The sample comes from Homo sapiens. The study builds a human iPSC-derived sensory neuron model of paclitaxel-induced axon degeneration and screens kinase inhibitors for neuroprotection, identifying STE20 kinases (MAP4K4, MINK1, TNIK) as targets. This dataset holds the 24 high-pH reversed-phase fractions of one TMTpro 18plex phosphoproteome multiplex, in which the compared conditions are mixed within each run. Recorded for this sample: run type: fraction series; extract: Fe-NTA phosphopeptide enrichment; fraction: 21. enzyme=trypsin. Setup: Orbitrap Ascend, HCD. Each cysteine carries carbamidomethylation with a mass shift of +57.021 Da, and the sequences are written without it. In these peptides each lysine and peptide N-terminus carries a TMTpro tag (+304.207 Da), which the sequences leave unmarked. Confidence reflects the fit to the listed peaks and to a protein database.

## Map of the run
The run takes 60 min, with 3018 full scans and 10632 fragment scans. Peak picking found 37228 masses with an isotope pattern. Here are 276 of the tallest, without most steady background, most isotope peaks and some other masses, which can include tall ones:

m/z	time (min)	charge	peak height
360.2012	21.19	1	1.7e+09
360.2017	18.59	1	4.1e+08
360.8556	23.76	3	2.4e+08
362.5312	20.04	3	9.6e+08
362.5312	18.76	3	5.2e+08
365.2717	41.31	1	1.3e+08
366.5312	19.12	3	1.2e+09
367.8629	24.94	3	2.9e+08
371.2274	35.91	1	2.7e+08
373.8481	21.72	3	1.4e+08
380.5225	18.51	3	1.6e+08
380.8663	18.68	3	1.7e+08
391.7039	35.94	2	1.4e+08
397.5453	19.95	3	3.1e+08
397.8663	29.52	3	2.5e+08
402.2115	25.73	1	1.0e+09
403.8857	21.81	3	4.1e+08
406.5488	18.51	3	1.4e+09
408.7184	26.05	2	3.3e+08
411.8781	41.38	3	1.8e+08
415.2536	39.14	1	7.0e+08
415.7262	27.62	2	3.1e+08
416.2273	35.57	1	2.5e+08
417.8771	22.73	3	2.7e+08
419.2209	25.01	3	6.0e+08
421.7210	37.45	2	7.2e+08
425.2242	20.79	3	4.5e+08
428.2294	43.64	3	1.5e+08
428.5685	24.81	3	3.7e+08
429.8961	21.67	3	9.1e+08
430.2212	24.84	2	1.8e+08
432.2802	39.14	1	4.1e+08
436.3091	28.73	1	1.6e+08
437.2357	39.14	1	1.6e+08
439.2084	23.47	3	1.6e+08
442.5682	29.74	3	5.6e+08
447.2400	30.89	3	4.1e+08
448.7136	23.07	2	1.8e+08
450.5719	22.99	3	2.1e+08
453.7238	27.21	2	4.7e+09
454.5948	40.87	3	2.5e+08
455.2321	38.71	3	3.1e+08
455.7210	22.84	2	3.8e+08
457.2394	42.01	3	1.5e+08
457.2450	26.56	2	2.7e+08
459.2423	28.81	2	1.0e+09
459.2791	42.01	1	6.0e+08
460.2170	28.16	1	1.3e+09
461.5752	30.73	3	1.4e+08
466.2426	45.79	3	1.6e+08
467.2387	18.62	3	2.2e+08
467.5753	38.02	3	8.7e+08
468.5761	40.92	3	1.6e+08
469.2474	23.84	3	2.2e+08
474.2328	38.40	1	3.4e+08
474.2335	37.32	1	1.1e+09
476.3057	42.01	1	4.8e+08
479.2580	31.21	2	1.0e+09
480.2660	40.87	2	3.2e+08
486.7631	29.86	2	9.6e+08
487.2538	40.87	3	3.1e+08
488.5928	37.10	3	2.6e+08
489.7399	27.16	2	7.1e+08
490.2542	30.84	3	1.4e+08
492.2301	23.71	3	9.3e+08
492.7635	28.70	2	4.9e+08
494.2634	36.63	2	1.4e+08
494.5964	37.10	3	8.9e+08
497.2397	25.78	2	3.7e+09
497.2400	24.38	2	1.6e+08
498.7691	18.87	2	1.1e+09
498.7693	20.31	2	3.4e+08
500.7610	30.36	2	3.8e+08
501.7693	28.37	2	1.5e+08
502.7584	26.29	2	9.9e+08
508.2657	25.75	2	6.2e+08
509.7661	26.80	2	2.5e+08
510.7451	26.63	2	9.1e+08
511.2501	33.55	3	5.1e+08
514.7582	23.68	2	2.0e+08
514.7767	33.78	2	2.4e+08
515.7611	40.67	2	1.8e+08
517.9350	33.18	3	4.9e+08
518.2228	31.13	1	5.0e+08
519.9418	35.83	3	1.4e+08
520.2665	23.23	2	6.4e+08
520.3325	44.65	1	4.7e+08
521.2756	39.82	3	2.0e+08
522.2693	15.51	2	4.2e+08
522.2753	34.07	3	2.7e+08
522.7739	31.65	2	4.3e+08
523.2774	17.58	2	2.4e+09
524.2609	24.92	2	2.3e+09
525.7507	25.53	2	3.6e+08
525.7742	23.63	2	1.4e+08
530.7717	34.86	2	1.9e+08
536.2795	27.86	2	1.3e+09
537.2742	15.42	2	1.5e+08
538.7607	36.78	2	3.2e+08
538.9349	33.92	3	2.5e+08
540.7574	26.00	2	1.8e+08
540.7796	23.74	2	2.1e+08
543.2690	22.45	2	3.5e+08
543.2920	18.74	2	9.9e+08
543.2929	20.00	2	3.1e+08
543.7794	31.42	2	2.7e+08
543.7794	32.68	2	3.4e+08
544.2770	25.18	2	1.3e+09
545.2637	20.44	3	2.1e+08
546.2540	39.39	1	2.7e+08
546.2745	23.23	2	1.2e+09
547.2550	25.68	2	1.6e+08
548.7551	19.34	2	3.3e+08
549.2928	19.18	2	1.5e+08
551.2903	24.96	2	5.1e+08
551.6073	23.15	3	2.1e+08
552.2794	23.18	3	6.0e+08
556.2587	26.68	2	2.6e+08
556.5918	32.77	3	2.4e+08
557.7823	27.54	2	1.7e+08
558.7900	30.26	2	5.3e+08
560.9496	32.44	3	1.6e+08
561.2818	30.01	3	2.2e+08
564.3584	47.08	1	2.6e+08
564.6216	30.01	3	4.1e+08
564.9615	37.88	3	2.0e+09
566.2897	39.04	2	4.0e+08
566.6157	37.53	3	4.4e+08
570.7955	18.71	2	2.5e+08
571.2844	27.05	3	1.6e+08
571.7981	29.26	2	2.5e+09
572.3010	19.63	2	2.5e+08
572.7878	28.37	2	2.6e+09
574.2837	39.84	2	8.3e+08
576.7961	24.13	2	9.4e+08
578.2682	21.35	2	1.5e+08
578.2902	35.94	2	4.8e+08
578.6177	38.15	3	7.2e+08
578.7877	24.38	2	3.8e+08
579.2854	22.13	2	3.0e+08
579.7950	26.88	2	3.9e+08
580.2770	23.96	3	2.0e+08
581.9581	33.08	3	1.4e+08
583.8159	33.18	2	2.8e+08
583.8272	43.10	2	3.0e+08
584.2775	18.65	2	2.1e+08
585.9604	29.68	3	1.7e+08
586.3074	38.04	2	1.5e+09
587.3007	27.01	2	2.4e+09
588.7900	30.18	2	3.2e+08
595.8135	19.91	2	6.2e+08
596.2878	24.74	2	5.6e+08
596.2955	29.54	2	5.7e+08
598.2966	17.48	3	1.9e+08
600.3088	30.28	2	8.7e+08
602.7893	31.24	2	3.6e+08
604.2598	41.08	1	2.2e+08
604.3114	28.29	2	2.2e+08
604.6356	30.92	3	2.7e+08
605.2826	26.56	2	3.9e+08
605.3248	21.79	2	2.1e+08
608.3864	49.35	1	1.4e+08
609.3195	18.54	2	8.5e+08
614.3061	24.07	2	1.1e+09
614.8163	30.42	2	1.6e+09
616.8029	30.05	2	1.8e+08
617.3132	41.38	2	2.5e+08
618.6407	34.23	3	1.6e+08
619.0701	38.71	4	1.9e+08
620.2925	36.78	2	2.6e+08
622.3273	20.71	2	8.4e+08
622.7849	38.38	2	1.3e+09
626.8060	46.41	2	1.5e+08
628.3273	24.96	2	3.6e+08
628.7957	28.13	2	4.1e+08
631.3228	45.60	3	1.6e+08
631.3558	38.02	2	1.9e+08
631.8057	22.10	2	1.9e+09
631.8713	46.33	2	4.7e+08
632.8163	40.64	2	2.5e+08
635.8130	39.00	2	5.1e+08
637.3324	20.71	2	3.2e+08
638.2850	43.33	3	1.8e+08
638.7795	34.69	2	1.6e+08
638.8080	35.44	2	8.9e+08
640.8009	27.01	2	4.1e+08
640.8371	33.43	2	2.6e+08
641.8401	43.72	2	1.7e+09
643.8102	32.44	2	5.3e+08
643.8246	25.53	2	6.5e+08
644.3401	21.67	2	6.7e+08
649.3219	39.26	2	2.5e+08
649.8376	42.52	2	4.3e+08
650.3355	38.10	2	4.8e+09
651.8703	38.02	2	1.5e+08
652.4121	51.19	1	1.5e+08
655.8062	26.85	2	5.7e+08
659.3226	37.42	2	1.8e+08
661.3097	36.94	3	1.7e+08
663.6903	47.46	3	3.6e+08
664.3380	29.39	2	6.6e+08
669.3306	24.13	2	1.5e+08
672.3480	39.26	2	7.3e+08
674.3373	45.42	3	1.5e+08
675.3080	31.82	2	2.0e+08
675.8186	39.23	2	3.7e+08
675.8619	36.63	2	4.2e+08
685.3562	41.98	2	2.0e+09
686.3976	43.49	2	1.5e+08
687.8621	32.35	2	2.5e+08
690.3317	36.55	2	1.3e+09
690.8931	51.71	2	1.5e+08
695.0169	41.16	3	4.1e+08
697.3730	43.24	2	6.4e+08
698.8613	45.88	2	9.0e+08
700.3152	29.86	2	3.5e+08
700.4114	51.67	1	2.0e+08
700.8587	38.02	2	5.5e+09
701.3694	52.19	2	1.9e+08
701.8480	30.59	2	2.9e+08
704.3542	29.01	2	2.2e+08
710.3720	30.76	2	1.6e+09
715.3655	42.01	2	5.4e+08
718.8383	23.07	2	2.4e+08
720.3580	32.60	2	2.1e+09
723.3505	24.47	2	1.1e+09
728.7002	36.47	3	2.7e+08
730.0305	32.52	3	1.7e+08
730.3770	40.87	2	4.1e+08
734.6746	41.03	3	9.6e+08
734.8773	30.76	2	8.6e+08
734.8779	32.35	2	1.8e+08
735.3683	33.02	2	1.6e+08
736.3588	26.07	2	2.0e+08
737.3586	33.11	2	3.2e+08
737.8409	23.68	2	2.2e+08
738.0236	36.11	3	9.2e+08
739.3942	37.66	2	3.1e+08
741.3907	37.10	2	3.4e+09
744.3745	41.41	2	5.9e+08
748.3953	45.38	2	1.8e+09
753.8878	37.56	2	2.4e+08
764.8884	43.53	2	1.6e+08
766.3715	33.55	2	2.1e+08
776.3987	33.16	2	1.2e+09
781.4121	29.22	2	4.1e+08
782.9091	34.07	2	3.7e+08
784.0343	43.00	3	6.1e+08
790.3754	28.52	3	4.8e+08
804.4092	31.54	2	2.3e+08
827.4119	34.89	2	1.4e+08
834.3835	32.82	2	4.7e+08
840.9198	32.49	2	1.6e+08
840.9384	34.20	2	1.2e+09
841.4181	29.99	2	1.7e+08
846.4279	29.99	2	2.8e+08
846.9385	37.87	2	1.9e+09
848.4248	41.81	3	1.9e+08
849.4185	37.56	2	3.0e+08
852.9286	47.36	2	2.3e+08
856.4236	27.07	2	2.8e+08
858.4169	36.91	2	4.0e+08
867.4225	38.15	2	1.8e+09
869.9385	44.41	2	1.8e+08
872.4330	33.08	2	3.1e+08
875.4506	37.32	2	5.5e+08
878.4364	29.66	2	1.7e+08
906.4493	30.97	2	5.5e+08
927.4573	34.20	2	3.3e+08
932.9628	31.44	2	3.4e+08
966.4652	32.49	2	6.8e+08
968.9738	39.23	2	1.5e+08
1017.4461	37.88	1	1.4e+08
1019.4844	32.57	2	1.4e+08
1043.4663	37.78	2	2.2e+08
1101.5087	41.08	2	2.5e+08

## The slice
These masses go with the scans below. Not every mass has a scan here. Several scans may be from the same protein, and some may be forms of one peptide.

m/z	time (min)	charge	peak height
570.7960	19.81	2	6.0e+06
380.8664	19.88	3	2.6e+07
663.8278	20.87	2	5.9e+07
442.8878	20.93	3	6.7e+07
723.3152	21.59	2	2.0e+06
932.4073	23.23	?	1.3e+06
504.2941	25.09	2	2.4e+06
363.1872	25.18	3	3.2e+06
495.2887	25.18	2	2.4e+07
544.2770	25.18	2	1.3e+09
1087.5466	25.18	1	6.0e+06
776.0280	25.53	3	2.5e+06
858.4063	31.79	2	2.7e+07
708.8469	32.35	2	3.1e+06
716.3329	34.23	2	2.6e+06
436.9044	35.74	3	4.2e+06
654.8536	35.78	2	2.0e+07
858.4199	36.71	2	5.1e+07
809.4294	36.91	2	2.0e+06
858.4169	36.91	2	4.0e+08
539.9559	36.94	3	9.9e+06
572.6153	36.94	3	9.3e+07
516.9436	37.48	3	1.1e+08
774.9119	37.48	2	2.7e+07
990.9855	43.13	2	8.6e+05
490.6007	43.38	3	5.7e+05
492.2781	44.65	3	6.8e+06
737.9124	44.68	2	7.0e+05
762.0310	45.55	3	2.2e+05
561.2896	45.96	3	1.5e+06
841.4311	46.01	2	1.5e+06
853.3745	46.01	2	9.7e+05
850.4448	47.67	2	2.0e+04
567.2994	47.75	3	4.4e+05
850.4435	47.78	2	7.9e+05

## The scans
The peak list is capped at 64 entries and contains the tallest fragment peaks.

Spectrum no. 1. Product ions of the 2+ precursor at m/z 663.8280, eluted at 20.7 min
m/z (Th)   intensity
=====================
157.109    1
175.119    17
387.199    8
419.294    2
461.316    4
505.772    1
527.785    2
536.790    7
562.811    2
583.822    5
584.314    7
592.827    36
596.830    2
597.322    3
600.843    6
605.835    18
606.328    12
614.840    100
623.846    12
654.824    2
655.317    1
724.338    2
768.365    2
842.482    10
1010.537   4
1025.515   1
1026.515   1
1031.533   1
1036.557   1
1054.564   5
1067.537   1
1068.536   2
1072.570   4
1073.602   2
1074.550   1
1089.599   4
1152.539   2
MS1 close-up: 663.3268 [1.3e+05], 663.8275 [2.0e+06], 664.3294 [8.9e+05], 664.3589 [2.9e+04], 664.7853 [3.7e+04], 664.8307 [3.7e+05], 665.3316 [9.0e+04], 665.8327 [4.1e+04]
Fragment annotation:
157.11 → y1-H2O
175.12 → y1
387.20 → y3
461.32 → b1
527.79 → b7-H3PO4++
614.84 → parent-H3PO4++
654.82 → parent-H2O++
655.32 → parent-NH3++
768.37 → y7-H3PO4
842.48 → b5-H3PO4
1054.56 → b7-H3PO4
1152.54 → b7
Proposed peptide: RPNTS(ph)PDR
Confidence: 0.80
Other possibilities: RPNT(ph)SPDR (0.10)
The fragments leave the site open.

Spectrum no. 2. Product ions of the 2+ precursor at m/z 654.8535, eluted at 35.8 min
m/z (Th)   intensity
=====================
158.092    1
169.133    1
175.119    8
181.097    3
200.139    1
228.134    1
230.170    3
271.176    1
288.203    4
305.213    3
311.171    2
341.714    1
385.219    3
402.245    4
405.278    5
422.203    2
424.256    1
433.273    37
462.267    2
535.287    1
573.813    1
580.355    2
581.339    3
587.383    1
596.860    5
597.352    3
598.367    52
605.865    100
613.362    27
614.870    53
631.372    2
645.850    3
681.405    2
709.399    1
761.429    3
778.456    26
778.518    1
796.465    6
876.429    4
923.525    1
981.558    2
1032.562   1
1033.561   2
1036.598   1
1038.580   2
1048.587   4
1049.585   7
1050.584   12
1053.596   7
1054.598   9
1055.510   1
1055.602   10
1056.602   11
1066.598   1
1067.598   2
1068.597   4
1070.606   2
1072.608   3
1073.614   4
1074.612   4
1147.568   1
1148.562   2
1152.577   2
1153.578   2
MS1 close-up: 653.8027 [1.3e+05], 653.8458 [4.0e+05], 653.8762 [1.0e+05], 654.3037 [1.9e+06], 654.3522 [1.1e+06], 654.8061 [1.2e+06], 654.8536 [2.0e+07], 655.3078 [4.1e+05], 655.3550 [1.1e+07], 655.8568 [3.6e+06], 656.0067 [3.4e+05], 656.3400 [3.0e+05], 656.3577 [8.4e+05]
Fragment annotation:
158.09 → y1-NH3
175.12 → y1
200.14 → internal NI-CO
228.13 → internal NI
271.18 → y2-NH3
288.20 → y2
305.21 → whole tag
311.17 → internal PVN
385.22 → y3-NH3
402.25 → y3
405.28 → a1
424.26 → internal PVNI
433.27 → b1
581.34 → y5-NH3
598.37 → y5
605.87 → parent-H3PO4++
613.36 → b3-H3PO4
645.85 → parent-H2O++
681.41 → y6-H3PO4
778.46 → y7-H3PO4
876.43 → y7
923.53 → b6-H3PO4
Proposed peptide: QPT(ph)PVNIR
Confidence: 0.99
Other possibilities: none

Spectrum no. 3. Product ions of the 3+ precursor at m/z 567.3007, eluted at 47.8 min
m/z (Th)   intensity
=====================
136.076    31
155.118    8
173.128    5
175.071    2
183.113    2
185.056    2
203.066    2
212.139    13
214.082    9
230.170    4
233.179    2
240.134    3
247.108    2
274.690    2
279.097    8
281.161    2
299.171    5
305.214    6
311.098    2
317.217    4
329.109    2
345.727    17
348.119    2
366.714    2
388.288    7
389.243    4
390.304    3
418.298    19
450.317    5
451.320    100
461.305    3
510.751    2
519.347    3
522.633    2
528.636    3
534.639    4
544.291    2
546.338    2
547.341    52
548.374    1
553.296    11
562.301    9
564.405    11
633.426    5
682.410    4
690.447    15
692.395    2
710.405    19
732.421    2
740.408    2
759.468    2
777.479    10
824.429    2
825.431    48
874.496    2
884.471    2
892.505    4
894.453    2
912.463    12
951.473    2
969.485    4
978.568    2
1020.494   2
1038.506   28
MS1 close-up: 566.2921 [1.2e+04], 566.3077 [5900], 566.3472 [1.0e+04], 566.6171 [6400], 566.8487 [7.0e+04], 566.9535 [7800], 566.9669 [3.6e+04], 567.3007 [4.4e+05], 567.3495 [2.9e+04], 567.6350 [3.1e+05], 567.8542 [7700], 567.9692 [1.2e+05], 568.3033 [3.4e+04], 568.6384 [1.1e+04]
Fragment annotation:
136.08 → imm Y
175.07 → internal DS-CO
185.06 → internal DS-H2O
203.07 → internal DS
279.10 → internal YD
305.21 → whole tag
317.22 → y3-H3PO4++
345.73 → y4-H3PO4++
389.24 → y5-H3PO4++
390.30 → a1
418.30 → b1
451.32 → y1
519.35 → a2
534.64 → parent-H3PO4+++
547.34 → b2
564.41 → y2
633.43 → y3-H3PO4
682.41 → a3
690.45 → y4-H3PO4
692.40 → b3-H2O
710.41 → b3
777.48 → y5-H3PO4
825.43 → b4
884.47 → a5
892.51 → y6-H3PO4
894.45 → b5-H2O
912.46 → b5
951.47 → b6-H2O
969.49 → b6
1038.51 → b7-H3PO4
Proposed peptide: LEYDSGS(ph)LK
Confidence: 0.99
Other possibilities: none

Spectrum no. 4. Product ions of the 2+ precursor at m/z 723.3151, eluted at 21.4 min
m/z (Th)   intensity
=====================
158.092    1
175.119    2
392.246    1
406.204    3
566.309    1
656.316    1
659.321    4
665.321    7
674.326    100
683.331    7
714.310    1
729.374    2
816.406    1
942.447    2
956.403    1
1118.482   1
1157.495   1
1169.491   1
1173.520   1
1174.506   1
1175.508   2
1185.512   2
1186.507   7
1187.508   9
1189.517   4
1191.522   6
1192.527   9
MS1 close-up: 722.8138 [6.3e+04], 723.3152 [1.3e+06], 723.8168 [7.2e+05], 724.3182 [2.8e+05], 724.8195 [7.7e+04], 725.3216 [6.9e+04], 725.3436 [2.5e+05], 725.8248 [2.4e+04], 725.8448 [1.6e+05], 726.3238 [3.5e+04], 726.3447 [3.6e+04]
Fragment annotation:
158.09 → y1-NH3
175.12 → y1
392.25 → b1
406.20 → y4
566.31 → b3
674.33 → parent-H3PO4++
714.31 → parent-H2O++
729.37 → b4
816.41 → b5
942.45 → b7-H3PO4
956.40 → y10-H3PO4
Proposed peptide: SSSYSGS(ph)GSSR
Confidence: 0.90
Other possibilities: none

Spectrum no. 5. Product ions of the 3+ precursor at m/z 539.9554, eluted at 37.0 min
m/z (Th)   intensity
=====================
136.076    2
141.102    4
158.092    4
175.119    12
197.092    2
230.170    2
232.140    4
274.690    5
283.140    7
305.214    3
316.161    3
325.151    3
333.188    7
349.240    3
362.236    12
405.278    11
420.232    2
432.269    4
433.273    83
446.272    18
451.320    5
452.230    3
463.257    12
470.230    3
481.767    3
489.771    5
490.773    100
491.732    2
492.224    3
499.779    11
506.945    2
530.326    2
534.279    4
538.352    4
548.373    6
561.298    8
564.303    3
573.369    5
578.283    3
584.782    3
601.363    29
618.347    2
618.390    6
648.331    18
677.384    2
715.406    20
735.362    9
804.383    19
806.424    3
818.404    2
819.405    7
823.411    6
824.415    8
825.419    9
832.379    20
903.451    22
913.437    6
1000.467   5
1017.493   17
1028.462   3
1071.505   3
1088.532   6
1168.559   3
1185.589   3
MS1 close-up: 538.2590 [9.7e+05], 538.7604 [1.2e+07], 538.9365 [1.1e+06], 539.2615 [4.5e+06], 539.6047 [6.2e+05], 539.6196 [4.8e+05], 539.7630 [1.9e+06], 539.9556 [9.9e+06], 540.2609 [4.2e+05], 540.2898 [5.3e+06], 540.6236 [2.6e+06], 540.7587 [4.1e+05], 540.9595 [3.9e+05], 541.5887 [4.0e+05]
Fragment annotation:
158.09 → y1-NH3
175.12 → y1
232.14 → y2
283.14 → internal PAN
305.21 → whole tag
316.16 → y3-NH3
333.19 → y3
362.24 → b1
405.28 → a2
433.27 → b2
446.27 → y4
452.23 → y9++
530.33 → b3
534.28 → parent-NH3+++
561.30 → y5
573.37 → a4
584.78 → y12-NH3++
601.36 → b4
648.33 → y6
715.41 → b5
735.36 → y7
804.38 → y8
903.45 → y9
1000.47 → y10-NH3
1017.49 → y10
1071.51 → y11-NH3
1088.53 → y11
1168.56 → y12-NH3
1185.59 → y12
Proposed peptide: GAPANVS(-h2o)SSDLTGR
Confidence: 0.85
Other possibilities: none

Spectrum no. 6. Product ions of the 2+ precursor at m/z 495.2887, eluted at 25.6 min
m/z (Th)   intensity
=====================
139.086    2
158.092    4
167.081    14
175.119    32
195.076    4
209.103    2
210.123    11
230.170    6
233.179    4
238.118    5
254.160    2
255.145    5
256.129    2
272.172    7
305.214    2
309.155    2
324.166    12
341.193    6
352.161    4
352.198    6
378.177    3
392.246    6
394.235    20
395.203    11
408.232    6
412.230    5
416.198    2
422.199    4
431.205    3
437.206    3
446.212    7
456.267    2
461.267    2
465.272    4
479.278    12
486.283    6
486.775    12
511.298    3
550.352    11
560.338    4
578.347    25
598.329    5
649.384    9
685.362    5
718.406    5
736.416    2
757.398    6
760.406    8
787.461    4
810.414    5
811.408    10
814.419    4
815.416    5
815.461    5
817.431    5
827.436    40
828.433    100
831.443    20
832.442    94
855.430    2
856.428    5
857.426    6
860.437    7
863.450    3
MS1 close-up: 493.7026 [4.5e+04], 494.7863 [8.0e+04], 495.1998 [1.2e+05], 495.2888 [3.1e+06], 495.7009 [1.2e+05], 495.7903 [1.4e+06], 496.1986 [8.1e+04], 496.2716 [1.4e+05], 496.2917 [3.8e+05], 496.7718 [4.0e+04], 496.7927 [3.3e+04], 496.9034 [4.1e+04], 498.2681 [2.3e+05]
Fragment annotation:
158.09 → y1-NH3
175.12 → y1
238.12 → internal AS(-h2o)P
254.16 → y2-H2O
255.15 → y2-NH3
272.17 → y2
305.21 → whole tag
324.17 → y3-NH3
341.19 → y3
392.25 → b1
395.20 → y4-NH3
412.23 → y4
461.27 → b2-H2O
479.28 → b2
486.28 → parent-H2O++
486.78 → parent-NH3++
511.30 → y5
550.35 → a3
560.34 → b3-H2O
578.35 → b3
598.33 → y6
649.38 → b4
718.41 → b5
787.46 → a6
815.46 → b6
Proposed peptide: SSVAS(-h2o)PR
Confidence: 0.90
Other possibilities: none

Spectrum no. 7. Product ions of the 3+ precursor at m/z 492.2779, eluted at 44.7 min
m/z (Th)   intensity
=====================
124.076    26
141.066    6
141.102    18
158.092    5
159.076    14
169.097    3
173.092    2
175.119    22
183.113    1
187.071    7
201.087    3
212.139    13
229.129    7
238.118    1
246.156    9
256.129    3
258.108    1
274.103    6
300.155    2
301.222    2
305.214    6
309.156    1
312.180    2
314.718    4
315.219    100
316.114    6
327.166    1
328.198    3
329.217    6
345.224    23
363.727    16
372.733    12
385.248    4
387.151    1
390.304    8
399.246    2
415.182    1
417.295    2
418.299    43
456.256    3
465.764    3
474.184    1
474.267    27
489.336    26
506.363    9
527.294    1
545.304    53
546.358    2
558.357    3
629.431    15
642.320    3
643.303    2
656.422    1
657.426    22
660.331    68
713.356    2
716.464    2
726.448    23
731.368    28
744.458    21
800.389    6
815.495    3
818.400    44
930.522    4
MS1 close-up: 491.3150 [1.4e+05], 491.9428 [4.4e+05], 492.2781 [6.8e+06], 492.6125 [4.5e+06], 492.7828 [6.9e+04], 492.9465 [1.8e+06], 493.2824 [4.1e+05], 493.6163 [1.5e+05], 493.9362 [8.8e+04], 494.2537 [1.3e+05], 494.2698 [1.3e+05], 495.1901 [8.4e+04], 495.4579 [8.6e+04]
Fragment annotation:
141.07 → internal AS(-h2o)
141.10 → internal S(-h2o)V-CO
158.09 → y1-NH3
159.08 → internal SA
169.10 → internal S(-h2o)V
173.09 → internal AE-CO
175.12 → y1
187.07 → internal AD
201.09 → internal AE
229.13 → y2-NH3
238.12 → internal S(-h2o)VS-H2O
246.16 → y2
256.13 → internal S(-h2o)VS
258.11 → internal ADA
274.10 → internal SAD
300.16 → internal AEV
305.21 → whole tag
316.11 → internal DAE
327.17 → internal AS(-h2o)VS
328.20 → y3-NH3
345.22 → y3
387.15 → internal ADAE
390.30 → a1
415.18 → internal DAEV
418.30 → b1
456.26 → y4-H2O
474.27 → y4
489.34 → b2
527.29 → y5-H2O
545.30 → y5
558.36 → b3
629.43 → a4
642.32 → y6-H2O
643.30 → y6-NH3
657.43 → b4
660.33 → y6
713.36 → y7-H2O
716.46 → a5
726.45 → b5-H2O
731.37 → y7
744.46 → b5
800.39 → y8-H2O
815.50 → b6
818.40 → y8
930.52 → b7
Proposed peptide: LAS(-h2o)VSADAEVAR
Confidence: 0.90
Other possibilities: none

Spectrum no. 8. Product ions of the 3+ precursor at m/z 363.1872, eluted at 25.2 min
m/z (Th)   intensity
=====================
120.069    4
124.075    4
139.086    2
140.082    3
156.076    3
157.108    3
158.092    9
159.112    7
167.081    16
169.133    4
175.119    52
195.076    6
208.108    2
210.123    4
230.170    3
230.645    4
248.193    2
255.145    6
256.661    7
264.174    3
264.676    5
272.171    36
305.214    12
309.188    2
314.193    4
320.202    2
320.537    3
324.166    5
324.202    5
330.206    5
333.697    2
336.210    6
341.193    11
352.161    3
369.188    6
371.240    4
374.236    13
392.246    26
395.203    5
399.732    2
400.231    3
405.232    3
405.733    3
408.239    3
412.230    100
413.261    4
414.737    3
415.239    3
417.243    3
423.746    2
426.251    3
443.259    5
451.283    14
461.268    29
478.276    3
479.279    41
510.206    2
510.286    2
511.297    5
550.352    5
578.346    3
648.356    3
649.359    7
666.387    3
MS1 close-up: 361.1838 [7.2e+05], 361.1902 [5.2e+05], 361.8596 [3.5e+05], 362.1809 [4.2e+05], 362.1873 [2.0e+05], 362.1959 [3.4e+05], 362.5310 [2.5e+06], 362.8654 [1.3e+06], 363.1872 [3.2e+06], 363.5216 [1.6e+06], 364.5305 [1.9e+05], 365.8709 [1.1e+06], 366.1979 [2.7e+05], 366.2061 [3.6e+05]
Relative to scan 6, this peptide measures about 97.98 Da heavier. The peaks in common include that scan's b1, b2, b3, y1 and y2. Shifted by that mass: scan 6's y4 to 510.21.
Fragment annotation:
157.11 → y1-H2O
158.09 → y1-NH3
175.12 → y1
255.15 → y2-NH3
272.17 → y2
305.21 → whole tag
341.19 → y3-H3PO4
392.25 → b1
412.23 → y4-H3PO4
451.28 → a2
461.27 → b2-H2O
479.28 → b2
510.21 → y4
511.30 → y5-H3PO4
550.35 → a3
578.35 → b3
Proposed peptide: SSVAS(ph)PR
Confidence: 0.99
Other possibilities: none

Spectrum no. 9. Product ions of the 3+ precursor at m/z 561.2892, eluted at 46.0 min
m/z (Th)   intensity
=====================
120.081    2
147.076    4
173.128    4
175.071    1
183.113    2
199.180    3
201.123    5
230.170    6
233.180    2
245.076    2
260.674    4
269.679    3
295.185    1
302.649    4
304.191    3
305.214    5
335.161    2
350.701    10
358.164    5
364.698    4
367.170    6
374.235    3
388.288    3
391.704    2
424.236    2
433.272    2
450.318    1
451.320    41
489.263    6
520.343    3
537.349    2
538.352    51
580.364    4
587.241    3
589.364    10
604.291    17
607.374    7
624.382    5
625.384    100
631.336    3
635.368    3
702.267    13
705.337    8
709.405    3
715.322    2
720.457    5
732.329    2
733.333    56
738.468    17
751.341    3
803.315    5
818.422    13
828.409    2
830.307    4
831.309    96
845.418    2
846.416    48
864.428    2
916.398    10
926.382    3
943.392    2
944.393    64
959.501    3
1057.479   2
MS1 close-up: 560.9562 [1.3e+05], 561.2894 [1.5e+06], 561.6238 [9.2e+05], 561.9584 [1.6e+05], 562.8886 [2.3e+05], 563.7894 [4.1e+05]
Fragment annotation:
147.08 → internal SS-CO
173.13 → internal LS-CO
175.07 → internal SS
183.11 → internal LS-H2O
201.12 → internal LS
245.08 → internal DE
260.67 → y2-H2O++
269.68 → y2++
304.19 → y3-H2O++
305.21 → whole tag
451.32 → y1
489.26 → b2-H3PO4
520.34 → y2-H2O
538.35 → y2
587.24 → b2
604.29 → b3-H3PO4
607.37 → y3-H2O
625.38 → y3
702.27 → b3
720.46 → y4-H2O
733.33 → b4-H3PO4
738.47 → y4
803.32 → a4
831.31 → b4
846.42 → b5-H3PO4
916.40 → a5
926.38 → b5-H2O
944.39 → b5
959.50 → b6-H3PO4
1057.48 → b6
Proposed peptide: S(ph)DDELLSSK
Confidence: 0.99
Other possibilities: none

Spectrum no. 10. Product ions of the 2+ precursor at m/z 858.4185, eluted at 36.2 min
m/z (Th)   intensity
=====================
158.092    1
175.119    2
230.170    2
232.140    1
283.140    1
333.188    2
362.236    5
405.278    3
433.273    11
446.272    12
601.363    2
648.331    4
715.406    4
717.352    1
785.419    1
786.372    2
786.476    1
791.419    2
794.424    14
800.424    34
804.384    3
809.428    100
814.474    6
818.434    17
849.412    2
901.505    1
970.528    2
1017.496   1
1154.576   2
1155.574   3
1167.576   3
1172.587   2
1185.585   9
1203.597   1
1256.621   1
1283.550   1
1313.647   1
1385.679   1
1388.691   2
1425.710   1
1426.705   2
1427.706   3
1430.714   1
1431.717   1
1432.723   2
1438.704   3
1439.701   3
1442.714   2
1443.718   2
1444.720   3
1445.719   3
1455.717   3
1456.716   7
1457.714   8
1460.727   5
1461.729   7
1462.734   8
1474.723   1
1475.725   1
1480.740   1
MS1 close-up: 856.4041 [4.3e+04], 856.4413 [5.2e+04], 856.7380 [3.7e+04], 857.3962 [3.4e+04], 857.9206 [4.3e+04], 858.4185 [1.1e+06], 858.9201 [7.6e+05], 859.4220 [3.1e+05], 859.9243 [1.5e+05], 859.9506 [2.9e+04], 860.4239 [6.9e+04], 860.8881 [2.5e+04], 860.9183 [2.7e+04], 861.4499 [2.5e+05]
Compared with scan 5, the neutral mass is about 97.98 Da heavier. Recurring here: scan 5's b2, b4, b5, y1, y2, y3, y4 and y6.
Fragment annotation:
158.09 → y1-NH3
175.12 → y1
232.14 → y2
283.14 → internal PAN
333.19 → y3
362.24 → b1
405.28 → a2
433.27 → b2
446.27 → y4
601.36 → b4
648.33 → y6
715.41 → b5
717.35 → y7-H3PO4
786.48 → a6
804.38 → y8-H3PO4
809.43 → parent-H3PO4++
814.47 → b6
849.41 → parent-H2O++
901.51 → b7
970.53 → b8-H3PO4
1017.50 → y10-H3PO4
1172.59 → b10-H3PO4
1185.59 → y12-H3PO4
1256.62 → y13-H3PO4
Proposed peptide: GAPANVSS(ph)SDLTGR
Confidence: 0.95
Other possibilities: none

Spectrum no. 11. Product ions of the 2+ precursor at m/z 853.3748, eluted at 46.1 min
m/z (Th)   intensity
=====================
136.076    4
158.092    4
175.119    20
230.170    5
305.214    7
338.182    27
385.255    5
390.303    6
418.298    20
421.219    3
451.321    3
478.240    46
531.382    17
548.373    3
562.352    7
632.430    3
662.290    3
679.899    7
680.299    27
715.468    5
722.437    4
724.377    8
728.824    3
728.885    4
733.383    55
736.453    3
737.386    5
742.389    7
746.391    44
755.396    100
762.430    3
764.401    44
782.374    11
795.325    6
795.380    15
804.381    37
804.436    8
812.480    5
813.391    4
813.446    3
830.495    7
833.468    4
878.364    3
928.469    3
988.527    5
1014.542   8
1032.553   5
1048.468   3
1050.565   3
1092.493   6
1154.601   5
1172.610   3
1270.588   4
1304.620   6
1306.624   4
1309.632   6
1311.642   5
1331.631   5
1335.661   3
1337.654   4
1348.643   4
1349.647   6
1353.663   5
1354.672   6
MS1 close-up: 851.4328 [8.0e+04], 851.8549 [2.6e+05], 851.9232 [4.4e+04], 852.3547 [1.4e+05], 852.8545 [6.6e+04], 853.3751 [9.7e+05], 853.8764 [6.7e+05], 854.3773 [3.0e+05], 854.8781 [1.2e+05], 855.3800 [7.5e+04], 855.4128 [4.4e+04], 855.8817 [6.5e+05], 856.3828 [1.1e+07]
Fragment annotation:
136.08 → imm Y
158.09 → y1-NH3
175.12 → y1
305.21 → whole tag
338.18 → y2
390.30 → a1
418.30 → b1
421.22 → y3-H3PO4
478.24 → y4-H3PO4
531.38 → b2
632.43 → b3
680.30 → y6-H3PO4
715.47 → b4-H3PO4
795.33 → y7-H3PO4
804.38 → parent-H3PO4++
813.45 → b4
830.50 → b5-H3PO4
928.47 → b5
1032.55 → b7-H3PO4
1270.59 → b9-H3PO4
Proposed peptide: LITT(ph)DSDGT(ph)YR
Confidence: 0.95
Other possibilities: none

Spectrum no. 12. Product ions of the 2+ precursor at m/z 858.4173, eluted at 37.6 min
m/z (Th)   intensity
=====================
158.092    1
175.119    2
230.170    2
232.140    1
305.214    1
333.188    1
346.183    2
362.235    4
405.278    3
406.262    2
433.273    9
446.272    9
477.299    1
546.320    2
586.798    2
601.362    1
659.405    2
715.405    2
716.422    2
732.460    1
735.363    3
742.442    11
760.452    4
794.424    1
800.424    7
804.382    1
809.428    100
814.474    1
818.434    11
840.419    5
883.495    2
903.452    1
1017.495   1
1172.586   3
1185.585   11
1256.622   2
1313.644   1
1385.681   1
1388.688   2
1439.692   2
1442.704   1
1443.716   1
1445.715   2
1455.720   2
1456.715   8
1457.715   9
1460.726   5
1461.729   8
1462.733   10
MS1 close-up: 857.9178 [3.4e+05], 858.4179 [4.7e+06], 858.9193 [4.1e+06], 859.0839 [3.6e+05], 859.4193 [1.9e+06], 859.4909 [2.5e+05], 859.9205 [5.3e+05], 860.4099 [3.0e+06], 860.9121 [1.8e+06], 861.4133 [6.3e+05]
The same precursor as scan 10. A modification may sit on another residue here, which would move the fragments between the two sites. Shared peaks include scan 10's b2, b4, b5, b6, y1, y2, y3 and y4.
Fragment annotation:
158.09 → y1-NH3
175.12 → y1
232.14 → y2
305.21 → whole tag
333.19 → y3
362.24 → b1
405.28 → a2
433.27 → b2
446.27 → y4
601.36 → b4
715.41 → b5
735.36 → y7
804.38 → y8-H3PO4
809.43 → parent-H3PO4++
814.47 → b6
883.50 → b7-H3PO4
903.45 → y9-H3PO4
1017.50 → y10-H3PO4
1172.59 → b10-H3PO4
1185.59 → y12-H3PO4
1256.62 → y13-H3PO4
Proposed peptide: GAPANVS(ph)SSDLTGR
Confidence: 0.95
Other possibilities: none

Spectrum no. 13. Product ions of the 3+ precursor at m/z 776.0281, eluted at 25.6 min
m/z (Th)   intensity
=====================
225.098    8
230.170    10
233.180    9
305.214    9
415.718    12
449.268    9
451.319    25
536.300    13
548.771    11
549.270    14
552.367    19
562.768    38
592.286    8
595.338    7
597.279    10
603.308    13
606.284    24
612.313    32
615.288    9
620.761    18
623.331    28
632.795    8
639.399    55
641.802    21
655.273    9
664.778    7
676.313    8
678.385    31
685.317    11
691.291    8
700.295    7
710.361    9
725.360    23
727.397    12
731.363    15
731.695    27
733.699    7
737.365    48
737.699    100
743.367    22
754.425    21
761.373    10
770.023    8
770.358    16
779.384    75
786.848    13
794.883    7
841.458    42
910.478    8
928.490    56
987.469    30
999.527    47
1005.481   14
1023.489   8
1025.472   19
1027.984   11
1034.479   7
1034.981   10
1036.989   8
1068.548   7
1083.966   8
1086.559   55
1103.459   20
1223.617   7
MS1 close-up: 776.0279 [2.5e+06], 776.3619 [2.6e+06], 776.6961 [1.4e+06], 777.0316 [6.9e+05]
Fragment annotation:
225.10 → internal HS
305.21 → whole tag
449.27 → b2
451.32 → y1
536.30 → b3
552.37 → y2
595.34 → a4
603.31 → y9-H2O++
612.31 → y9++
615.29 → b10-H3PO4++
620.76 → b9++
623.33 → b4
639.40 → y3
655.27 → b10-H2O++
710.36 → b5
725.36 → y11++
743.37 → parent-H3PO4+++
754.43 → y4
770.02 → parent-H2O+++
770.36 → parent-NH3+++
779.38 → b6-H3PO4
841.46 → y5
910.48 → y6-H2O
928.49 → y6
999.53 → y7
1005.48 → b8-H3PO4
1068.55 → y8-H2O
1086.56 → y8
1103.46 → b8
1223.62 → y9
Proposed peptide: GSSSSS(ph)PEHSASSDSTK
Confidence: 0.95
Other possibilities: none

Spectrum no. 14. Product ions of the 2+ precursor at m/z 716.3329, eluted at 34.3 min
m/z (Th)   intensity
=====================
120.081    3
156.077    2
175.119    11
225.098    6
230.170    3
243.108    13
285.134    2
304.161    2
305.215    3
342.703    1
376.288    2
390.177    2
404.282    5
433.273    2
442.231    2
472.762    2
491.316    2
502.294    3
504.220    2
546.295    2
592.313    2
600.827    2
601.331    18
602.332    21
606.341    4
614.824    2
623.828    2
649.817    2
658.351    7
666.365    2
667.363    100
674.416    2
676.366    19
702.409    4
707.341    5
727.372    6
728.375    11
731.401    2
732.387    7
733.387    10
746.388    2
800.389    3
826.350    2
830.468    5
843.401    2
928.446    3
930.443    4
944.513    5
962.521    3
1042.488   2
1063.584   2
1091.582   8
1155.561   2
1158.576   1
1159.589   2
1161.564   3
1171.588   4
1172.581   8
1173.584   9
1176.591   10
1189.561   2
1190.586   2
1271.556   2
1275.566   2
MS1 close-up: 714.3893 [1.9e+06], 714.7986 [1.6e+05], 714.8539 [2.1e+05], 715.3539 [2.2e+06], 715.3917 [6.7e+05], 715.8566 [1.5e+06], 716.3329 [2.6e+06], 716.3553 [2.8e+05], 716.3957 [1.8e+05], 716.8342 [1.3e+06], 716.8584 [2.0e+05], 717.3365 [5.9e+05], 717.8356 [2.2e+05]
Fragment annotation:
120.08 → imm F
225.10 → y2-H2O
243.11 → y2
305.22 → whole tag
390.18 → y3
433.27 → b1
502.29 → b2-H3PO4
504.22 → y4
614.82 → b8-H3PO4++
702.41 → b4-H3PO4
800.39 → b4
830.47 → b5-H3PO4
928.45 → b5
944.51 → b6-H3PO4
1042.49 → b6
1091.58 → b7-H3PO4
1161.56 → a7
1189.56 → b7
Proposed peptide: QS(ph)TVQNFHS
Confidence: 0.85
Other possibilities: QST(ph)VQNFHS (0.15)
The fragments leave the site open.

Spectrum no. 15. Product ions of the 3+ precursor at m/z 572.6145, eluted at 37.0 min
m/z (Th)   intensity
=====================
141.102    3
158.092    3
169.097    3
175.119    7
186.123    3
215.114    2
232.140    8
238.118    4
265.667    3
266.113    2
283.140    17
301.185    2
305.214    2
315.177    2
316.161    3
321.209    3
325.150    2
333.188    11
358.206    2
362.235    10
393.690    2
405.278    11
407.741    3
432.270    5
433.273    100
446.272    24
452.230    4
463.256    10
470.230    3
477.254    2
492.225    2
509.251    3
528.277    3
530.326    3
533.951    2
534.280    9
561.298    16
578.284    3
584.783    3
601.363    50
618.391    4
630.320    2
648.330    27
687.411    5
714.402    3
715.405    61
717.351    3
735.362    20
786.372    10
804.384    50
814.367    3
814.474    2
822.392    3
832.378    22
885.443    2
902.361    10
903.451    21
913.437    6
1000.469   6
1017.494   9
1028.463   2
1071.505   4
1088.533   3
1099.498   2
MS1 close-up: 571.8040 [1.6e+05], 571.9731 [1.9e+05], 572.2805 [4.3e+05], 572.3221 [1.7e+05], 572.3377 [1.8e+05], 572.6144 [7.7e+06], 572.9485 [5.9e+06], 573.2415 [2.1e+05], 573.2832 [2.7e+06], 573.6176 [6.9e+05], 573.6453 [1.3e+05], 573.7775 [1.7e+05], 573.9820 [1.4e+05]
The same neutral mass as scan 10, at another charge. A modification may sit on another residue here, which would move the fragments between the two sites. Shared peaks include scan 10's b4, b5, b6, y1, y2, y3, y4 and y6.
Fragment annotation:
141.10 → internal AP-CO
158.09 → y1-NH3
169.10 → internal AP
175.12 → y1
215.11 → y2-NH3
232.14 → y2
283.14 → internal PAN
305.21 → whole tag
315.18 → y3-H2O
316.16 → y3-NH3
333.19 → y3
362.24 → b1
405.28 → a2
433.27 → b2
446.27 → y4
452.23 → y9-H3PO4++
509.25 → y10-H3PO4++
530.33 → b3
561.30 → y5
601.36 → b4
630.32 → y6-H2O
648.33 → y6
687.41 → a5
715.41 → b5
717.35 → y7-H2O
735.36 → y7
804.38 → y8-H3PO4
814.47 → b6
902.36 → y8
903.45 → y9-H3PO4
1017.49 → y10-H3PO4
1088.53 → y11-H3PO4
Proposed peptide: GAPANVS(ph)SSDLTGR
Confidence: 0.95
Other possibilities: none

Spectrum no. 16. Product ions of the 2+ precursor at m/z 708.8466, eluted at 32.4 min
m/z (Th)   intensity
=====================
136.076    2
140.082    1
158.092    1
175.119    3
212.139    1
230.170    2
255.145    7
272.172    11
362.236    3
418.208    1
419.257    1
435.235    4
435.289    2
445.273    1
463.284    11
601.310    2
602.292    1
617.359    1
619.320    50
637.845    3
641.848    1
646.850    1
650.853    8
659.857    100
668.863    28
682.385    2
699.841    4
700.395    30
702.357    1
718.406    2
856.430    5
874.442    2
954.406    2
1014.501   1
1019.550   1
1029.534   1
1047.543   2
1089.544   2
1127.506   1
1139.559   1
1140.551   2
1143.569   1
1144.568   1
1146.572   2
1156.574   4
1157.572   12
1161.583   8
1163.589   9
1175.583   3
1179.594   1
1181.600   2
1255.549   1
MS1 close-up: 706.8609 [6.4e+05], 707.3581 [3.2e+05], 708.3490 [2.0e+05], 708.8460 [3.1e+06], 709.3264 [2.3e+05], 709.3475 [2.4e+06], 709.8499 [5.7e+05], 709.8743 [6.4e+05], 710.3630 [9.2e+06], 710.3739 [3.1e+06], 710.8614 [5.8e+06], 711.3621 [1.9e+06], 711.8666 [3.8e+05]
Fragment annotation:
136.08 → imm Y
158.09 → y1-NH3
175.12 → y1
255.15 → y2-NH3
272.17 → y2
362.24 → b1
418.21 → y3-NH3
435.24 → y3
435.29 → a2
445.27 → b2-H2O
463.28 → b2
601.31 → y5-H2O
602.29 → y5-NH3
617.36 → b4
619.32 → y5
659.86 → parent-H3PO4++
699.84 → parent-H2O++
700.40 → b5-H3PO4
702.36 → y6-H3PO4
856.43 → y8-H3PO4
954.41 → y8
1047.54 → b8-H3PO4
1127.51 → b8-H2O
Proposed peptide: GTPGT(ph)PSYPR
Confidence: 0.98
Other possibilities: none

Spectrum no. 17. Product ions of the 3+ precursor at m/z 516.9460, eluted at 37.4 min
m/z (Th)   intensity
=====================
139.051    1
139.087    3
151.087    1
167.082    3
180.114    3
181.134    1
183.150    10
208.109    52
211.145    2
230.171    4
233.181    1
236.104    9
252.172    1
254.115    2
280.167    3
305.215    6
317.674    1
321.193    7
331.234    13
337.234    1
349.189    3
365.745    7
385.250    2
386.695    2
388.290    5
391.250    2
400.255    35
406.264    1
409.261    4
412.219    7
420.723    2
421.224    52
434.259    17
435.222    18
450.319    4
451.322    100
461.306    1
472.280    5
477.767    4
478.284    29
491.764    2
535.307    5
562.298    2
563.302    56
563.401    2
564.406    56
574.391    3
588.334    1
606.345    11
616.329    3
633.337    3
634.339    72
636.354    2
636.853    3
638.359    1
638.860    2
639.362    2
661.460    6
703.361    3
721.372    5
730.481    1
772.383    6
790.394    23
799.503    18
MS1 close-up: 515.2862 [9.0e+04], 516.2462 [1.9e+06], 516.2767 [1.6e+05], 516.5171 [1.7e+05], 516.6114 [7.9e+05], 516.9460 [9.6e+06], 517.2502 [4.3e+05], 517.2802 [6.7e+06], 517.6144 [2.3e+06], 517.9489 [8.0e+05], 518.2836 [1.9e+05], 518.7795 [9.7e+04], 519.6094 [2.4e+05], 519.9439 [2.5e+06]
Fragment annotation:
183.15 → internal PL-CO
211.15 → internal PL
305.22 → whole tag
331.23 → y3++
365.75 → y4-H3PO4++
406.26 → a1
409.26 → y5-H3PO4++
434.26 → b1
451.32 → y1
535.31 → a2
563.30 → b2
564.41 → y2
606.35 → a3
616.33 → b3-H2O
634.34 → b3
661.46 → y3
703.36 → b4-H2O
721.37 → b4
730.48 → y4-H3PO4
790.39 → b5-H3PO4
Proposed peptide: EEASS(ph)PLK
Confidence: 0.99
Other possibilities: none

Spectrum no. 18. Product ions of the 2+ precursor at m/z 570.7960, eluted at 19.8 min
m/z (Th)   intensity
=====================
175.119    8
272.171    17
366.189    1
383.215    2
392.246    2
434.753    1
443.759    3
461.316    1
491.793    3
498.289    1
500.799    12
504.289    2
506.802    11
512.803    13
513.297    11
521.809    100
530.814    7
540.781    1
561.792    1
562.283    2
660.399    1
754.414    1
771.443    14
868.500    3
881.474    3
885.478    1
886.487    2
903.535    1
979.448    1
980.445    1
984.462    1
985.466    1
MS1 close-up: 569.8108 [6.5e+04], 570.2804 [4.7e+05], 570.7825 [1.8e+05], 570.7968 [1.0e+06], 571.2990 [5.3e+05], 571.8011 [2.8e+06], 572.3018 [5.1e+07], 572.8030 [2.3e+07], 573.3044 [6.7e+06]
Fragment annotation:
175.12 → y1
272.17 → y2
434.75 → b6-H3PO4++
461.32 → b1
521.81 → parent-H3PO4++
561.79 → parent-H2O++
562.28 → parent-NH3++
771.44 → b5-H3PO4
868.50 → b6-H3PO4
Proposed peptide: RGPSS(ph)PR
Confidence: 0.85
Other possibilities: RGPS(ph)SPR (0.05)
The fragments leave the site open.

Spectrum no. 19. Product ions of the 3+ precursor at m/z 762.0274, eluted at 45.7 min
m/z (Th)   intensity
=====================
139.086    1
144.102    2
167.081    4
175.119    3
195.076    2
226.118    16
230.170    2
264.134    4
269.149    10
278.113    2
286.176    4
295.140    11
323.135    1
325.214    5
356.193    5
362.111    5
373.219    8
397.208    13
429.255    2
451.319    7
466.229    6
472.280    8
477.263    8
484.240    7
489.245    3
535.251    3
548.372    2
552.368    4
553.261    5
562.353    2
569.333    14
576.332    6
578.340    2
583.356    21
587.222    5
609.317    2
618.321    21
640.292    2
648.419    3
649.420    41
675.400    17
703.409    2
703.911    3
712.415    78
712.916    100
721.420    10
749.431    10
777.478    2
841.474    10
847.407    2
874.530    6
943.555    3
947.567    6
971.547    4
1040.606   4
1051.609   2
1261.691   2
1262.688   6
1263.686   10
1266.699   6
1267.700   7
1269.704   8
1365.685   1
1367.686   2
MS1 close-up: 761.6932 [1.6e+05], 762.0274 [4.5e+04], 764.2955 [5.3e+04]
Fragment annotation: no assignments
Proposed peptide: not identified

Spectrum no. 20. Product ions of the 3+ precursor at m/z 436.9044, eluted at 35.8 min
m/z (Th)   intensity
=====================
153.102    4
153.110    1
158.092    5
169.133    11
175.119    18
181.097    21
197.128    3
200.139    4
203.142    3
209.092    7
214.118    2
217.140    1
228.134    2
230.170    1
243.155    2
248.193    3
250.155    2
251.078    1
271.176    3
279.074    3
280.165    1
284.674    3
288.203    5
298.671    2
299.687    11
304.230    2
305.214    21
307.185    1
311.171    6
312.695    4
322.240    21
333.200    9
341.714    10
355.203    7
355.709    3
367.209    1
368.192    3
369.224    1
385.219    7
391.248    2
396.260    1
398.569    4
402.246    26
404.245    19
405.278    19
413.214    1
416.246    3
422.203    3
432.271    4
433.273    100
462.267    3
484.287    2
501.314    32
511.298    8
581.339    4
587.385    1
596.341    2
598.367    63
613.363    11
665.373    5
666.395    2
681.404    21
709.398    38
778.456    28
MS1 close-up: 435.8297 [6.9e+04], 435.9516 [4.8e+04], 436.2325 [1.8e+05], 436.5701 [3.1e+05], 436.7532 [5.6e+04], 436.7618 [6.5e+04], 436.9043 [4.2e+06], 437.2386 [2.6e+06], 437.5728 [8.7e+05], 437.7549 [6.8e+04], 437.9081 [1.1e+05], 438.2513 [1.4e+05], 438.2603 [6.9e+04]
Same neutral mass as scan 2, in a different charge state and at about the same time. The peaks in common include that scan's b1, y1, y2, y3 and y5.
Fragment annotation:
158.09 → y1-NH3
169.13 → internal PV-CO
175.12 → y1
197.13 → internal PV
200.14 → internal NI-CO
214.12 → internal VN
228.13 → internal NI
251.08 → internal PT(ph)-CO
271.18 → y2-NH3
279.07 → internal PT(ph)
288.20 → y2
299.69 → y5++
305.21 → whole tag
311.17 → internal PVN
385.22 → y3-NH3
402.25 → y3
404.25 → parent-H3PO4+++
405.28 → a1
433.27 → b1
484.29 → y4-NH3
501.31 → y4
581.34 → y5-NH3
598.37 → y5
613.36 → b3-H3PO4
681.40 → y6-H3PO4
778.46 → y7-H3PO4
Proposed peptide: QPT(ph)PVNIR
Confidence: 0.99
Other possibilities: none

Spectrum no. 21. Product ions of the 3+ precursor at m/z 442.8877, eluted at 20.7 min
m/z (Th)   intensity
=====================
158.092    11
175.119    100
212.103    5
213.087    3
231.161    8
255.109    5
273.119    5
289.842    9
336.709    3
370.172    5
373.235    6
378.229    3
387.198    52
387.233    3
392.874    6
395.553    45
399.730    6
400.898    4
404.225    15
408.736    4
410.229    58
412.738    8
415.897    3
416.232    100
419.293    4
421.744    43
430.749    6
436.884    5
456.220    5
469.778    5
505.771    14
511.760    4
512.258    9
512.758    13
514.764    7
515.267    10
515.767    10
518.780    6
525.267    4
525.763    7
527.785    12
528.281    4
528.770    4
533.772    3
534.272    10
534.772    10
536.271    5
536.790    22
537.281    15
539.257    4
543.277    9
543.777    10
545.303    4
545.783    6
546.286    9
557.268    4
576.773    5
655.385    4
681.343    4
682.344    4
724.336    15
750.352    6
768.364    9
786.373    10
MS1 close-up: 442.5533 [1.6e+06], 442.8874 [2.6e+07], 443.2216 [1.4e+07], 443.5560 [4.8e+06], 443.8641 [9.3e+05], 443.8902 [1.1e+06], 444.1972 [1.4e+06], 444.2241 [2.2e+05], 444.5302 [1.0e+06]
Fragment annotation:
158.09 → y1-NH3
175.12 → y1
212.10 → internal PN
213.09 → internal PD
231.16 → b1++
273.12 → y2-NH3
336.71 → b3++
370.17 → y3-NH3
378.23 → b4-H2O++
387.20 → y3
387.23 → b4++
410.23 → parent-H3PO4+++
421.74 → b5-H3PO4++
436.88 → parent-H2O+++
456.22 → y4-H3PO4
527.79 → b7-H3PO4++
557.27 → y5-H3PO4
576.77 → b7++
655.39 → b3-NH3
768.36 → y7-H3PO4
Proposed peptide: RPNTS(ph)PDR
Confidence: 0.98
Other possibilities: none

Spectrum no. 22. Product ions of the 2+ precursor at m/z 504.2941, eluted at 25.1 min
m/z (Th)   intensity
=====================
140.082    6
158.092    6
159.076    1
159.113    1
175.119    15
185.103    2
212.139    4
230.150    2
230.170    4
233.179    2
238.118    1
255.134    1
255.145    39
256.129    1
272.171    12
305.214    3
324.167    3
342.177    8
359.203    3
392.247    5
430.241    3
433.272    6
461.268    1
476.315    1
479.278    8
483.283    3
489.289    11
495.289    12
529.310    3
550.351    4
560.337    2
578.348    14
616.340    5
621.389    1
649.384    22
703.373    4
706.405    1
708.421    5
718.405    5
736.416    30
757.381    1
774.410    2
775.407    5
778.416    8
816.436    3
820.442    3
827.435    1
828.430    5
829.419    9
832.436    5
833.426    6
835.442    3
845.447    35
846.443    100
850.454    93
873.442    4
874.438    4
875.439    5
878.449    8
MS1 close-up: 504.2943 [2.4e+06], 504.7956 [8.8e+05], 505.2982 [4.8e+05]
Relative to scan 6, the neutral mass is about 18.01 Da heavier. The peaks in common include scan 6's b1, b2, b3, b4, y1 and y2. Shifted by that mass: scan 6's b5 to 736.42, y3 to 359.20, y4 to 430.24, y5 to 529.31, y6 to 616.34.
Fragment annotation:
158.09 → y1-NH3
175.12 → y1
238.12 → internal ASP-H2O
255.15 → y2-NH3
256.13 → internal ASP
272.17 → y2
305.21 → whole tag
342.18 → y3-NH3
359.20 → y3
392.25 → b1
430.24 → y4
461.27 → b2-H2O
479.28 → b2
495.29 → parent-H2O++
529.31 → y5
550.35 → a3
560.34 → b3-H2O
578.35 → b3
616.34 → y6
621.39 → a4
649.38 → b4
708.42 → a5
718.41 → b5-H2O
736.42 → b5
Proposed peptide: SSVASPR
Confidence: 0.99
Other possibilities: none

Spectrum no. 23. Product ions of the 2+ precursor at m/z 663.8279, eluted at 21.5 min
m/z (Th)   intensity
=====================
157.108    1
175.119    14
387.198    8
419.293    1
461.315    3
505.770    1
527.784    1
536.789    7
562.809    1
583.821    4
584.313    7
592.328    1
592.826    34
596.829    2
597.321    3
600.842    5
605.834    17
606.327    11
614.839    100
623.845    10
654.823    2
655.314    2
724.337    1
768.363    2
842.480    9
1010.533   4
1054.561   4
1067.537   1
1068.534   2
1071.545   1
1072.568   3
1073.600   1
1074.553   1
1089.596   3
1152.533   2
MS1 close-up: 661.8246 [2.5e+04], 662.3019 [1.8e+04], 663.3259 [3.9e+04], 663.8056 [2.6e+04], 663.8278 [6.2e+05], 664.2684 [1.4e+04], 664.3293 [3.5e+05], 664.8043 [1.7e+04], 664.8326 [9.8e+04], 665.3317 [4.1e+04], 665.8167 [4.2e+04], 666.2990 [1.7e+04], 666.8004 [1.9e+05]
Fragment annotation:
157.11 → y1-H2O
175.12 → y1
387.20 → y3
461.32 → b1
527.78 → b7-H3PO4++
614.84 → parent-H3PO4++
654.82 → parent-H2O++
655.31 → parent-NH3++
768.36 → y7-H3PO4
842.48 → b5-H3PO4
1054.56 → b7-H3PO4
1152.53 → b7
Proposed peptide: RPNTS(ph)PDR
Confidence: 0.85
Other possibilities: RPNT(ph)SPDR (0.05)
The fragments leave the site open.

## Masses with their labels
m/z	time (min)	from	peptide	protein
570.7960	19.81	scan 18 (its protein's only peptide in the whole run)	RGPSS(ph)PR (site uncertain)	RBM10 (rests on one peptide)
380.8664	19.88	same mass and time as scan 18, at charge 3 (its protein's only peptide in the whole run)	RGPSS(ph)PR (site uncertain)	RBM10 (rests on one peptide)
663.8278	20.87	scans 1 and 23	RPNTS(ph)PDR (site uncertain)	ZC3H18
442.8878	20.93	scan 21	RPNTS(ph)PDR	ZC3H18
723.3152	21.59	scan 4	SSSYSGS(ph)GSSR	ZC3H18
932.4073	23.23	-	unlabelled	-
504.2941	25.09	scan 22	SSVASPR	MAP2
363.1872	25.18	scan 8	SSVAS(ph)PR	MAP2
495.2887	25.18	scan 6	SSVAS(-h2o)PR	MAP2
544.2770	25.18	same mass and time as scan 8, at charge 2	SSVAS(ph)PR	MAP2
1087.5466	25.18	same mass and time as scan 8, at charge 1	SSVAS(ph)PR	MAP2
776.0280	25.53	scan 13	GSSSSS(ph)PEHSASSDSTK	USP36
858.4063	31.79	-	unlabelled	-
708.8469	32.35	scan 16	GTPGT(ph)PSYPR	MAP2
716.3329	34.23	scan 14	QS(ph)TVQNFHS (site uncertain)	KIAA1549
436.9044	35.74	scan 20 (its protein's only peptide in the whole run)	QPT(ph)PVNIR	CHTOP (rests on one peptide)
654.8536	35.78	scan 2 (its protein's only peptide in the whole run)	QPT(ph)PVNIR	CHTOP (rests on one peptide)
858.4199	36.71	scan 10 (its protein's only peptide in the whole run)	GAPANVSS(ph)SDLTGR	CSNK1E (rests on one peptide)
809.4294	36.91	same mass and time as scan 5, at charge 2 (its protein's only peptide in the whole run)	GAPANVS(-h2o)SSDLTGR	CSNK1E (rests on one peptide)
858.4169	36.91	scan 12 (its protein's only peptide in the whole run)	GAPANVS(ph)SSDLTGR	CSNK1E (rests on one peptide)
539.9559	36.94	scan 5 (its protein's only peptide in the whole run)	GAPANVS(-h2o)SSDLTGR	CSNK1E (rests on one peptide)
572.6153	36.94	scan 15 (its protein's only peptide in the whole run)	GAPANVS(ph)SSDLTGR	CSNK1E (rests on one peptide)
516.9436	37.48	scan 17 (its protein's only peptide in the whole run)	EEASS(ph)PLK	RERE (rests on one peptide)
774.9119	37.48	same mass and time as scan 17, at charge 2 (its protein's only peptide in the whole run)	EEASS(ph)PLK	RERE (rests on one peptide)
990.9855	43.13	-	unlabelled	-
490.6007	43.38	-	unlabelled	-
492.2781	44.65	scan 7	LAS(-h2o)VSADAEVAR	MAP2
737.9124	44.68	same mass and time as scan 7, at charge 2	LAS(-h2o)VSADAEVAR	MAP2
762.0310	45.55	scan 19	unlabelled	-
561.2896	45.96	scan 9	S(ph)DDELLSSK	NAV1
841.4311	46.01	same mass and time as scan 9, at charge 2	S(ph)DDELLSSK	NAV1
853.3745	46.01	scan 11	LITT(ph)DSDGT(ph)YR	KIAA1549
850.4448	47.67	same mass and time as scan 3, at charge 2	LEYDSGS(ph)LK	NAV1
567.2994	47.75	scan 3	LEYDSGS(ph)LK	NAV1
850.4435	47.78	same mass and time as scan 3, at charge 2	LEYDSGS(ph)LK	NAV1

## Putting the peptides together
- Scans 1, 4, 21 and 23: 2 peptides of Zinc finger CCCH domain-containing protein 18 (ZC3H18, Q86VM9). These scans cover residues 561-571 and 848-855 of its 953 residues.
- Scans 3 and 9: 2 peptides of Neuron navigator 1 (NAV1, Q8NEY1). These scans cover residues 199-207 and 484-492 of its 1877 residues.
- Scans 6, 7, 8, 16 and 22: 3 peptides of Microtubule-associated protein 2 (MAP2, P11137). These scans cover residues 819-830, 1615-1624 and 1786-1792 of its 1827 residues.
- Scans 11 and 14: 2 peptides of UPF0606 protein KIAA1549 (KIAA1549, Q9HCM3). These scans cover residues 1619-1629 and 1942-1950 of its 1950 residues.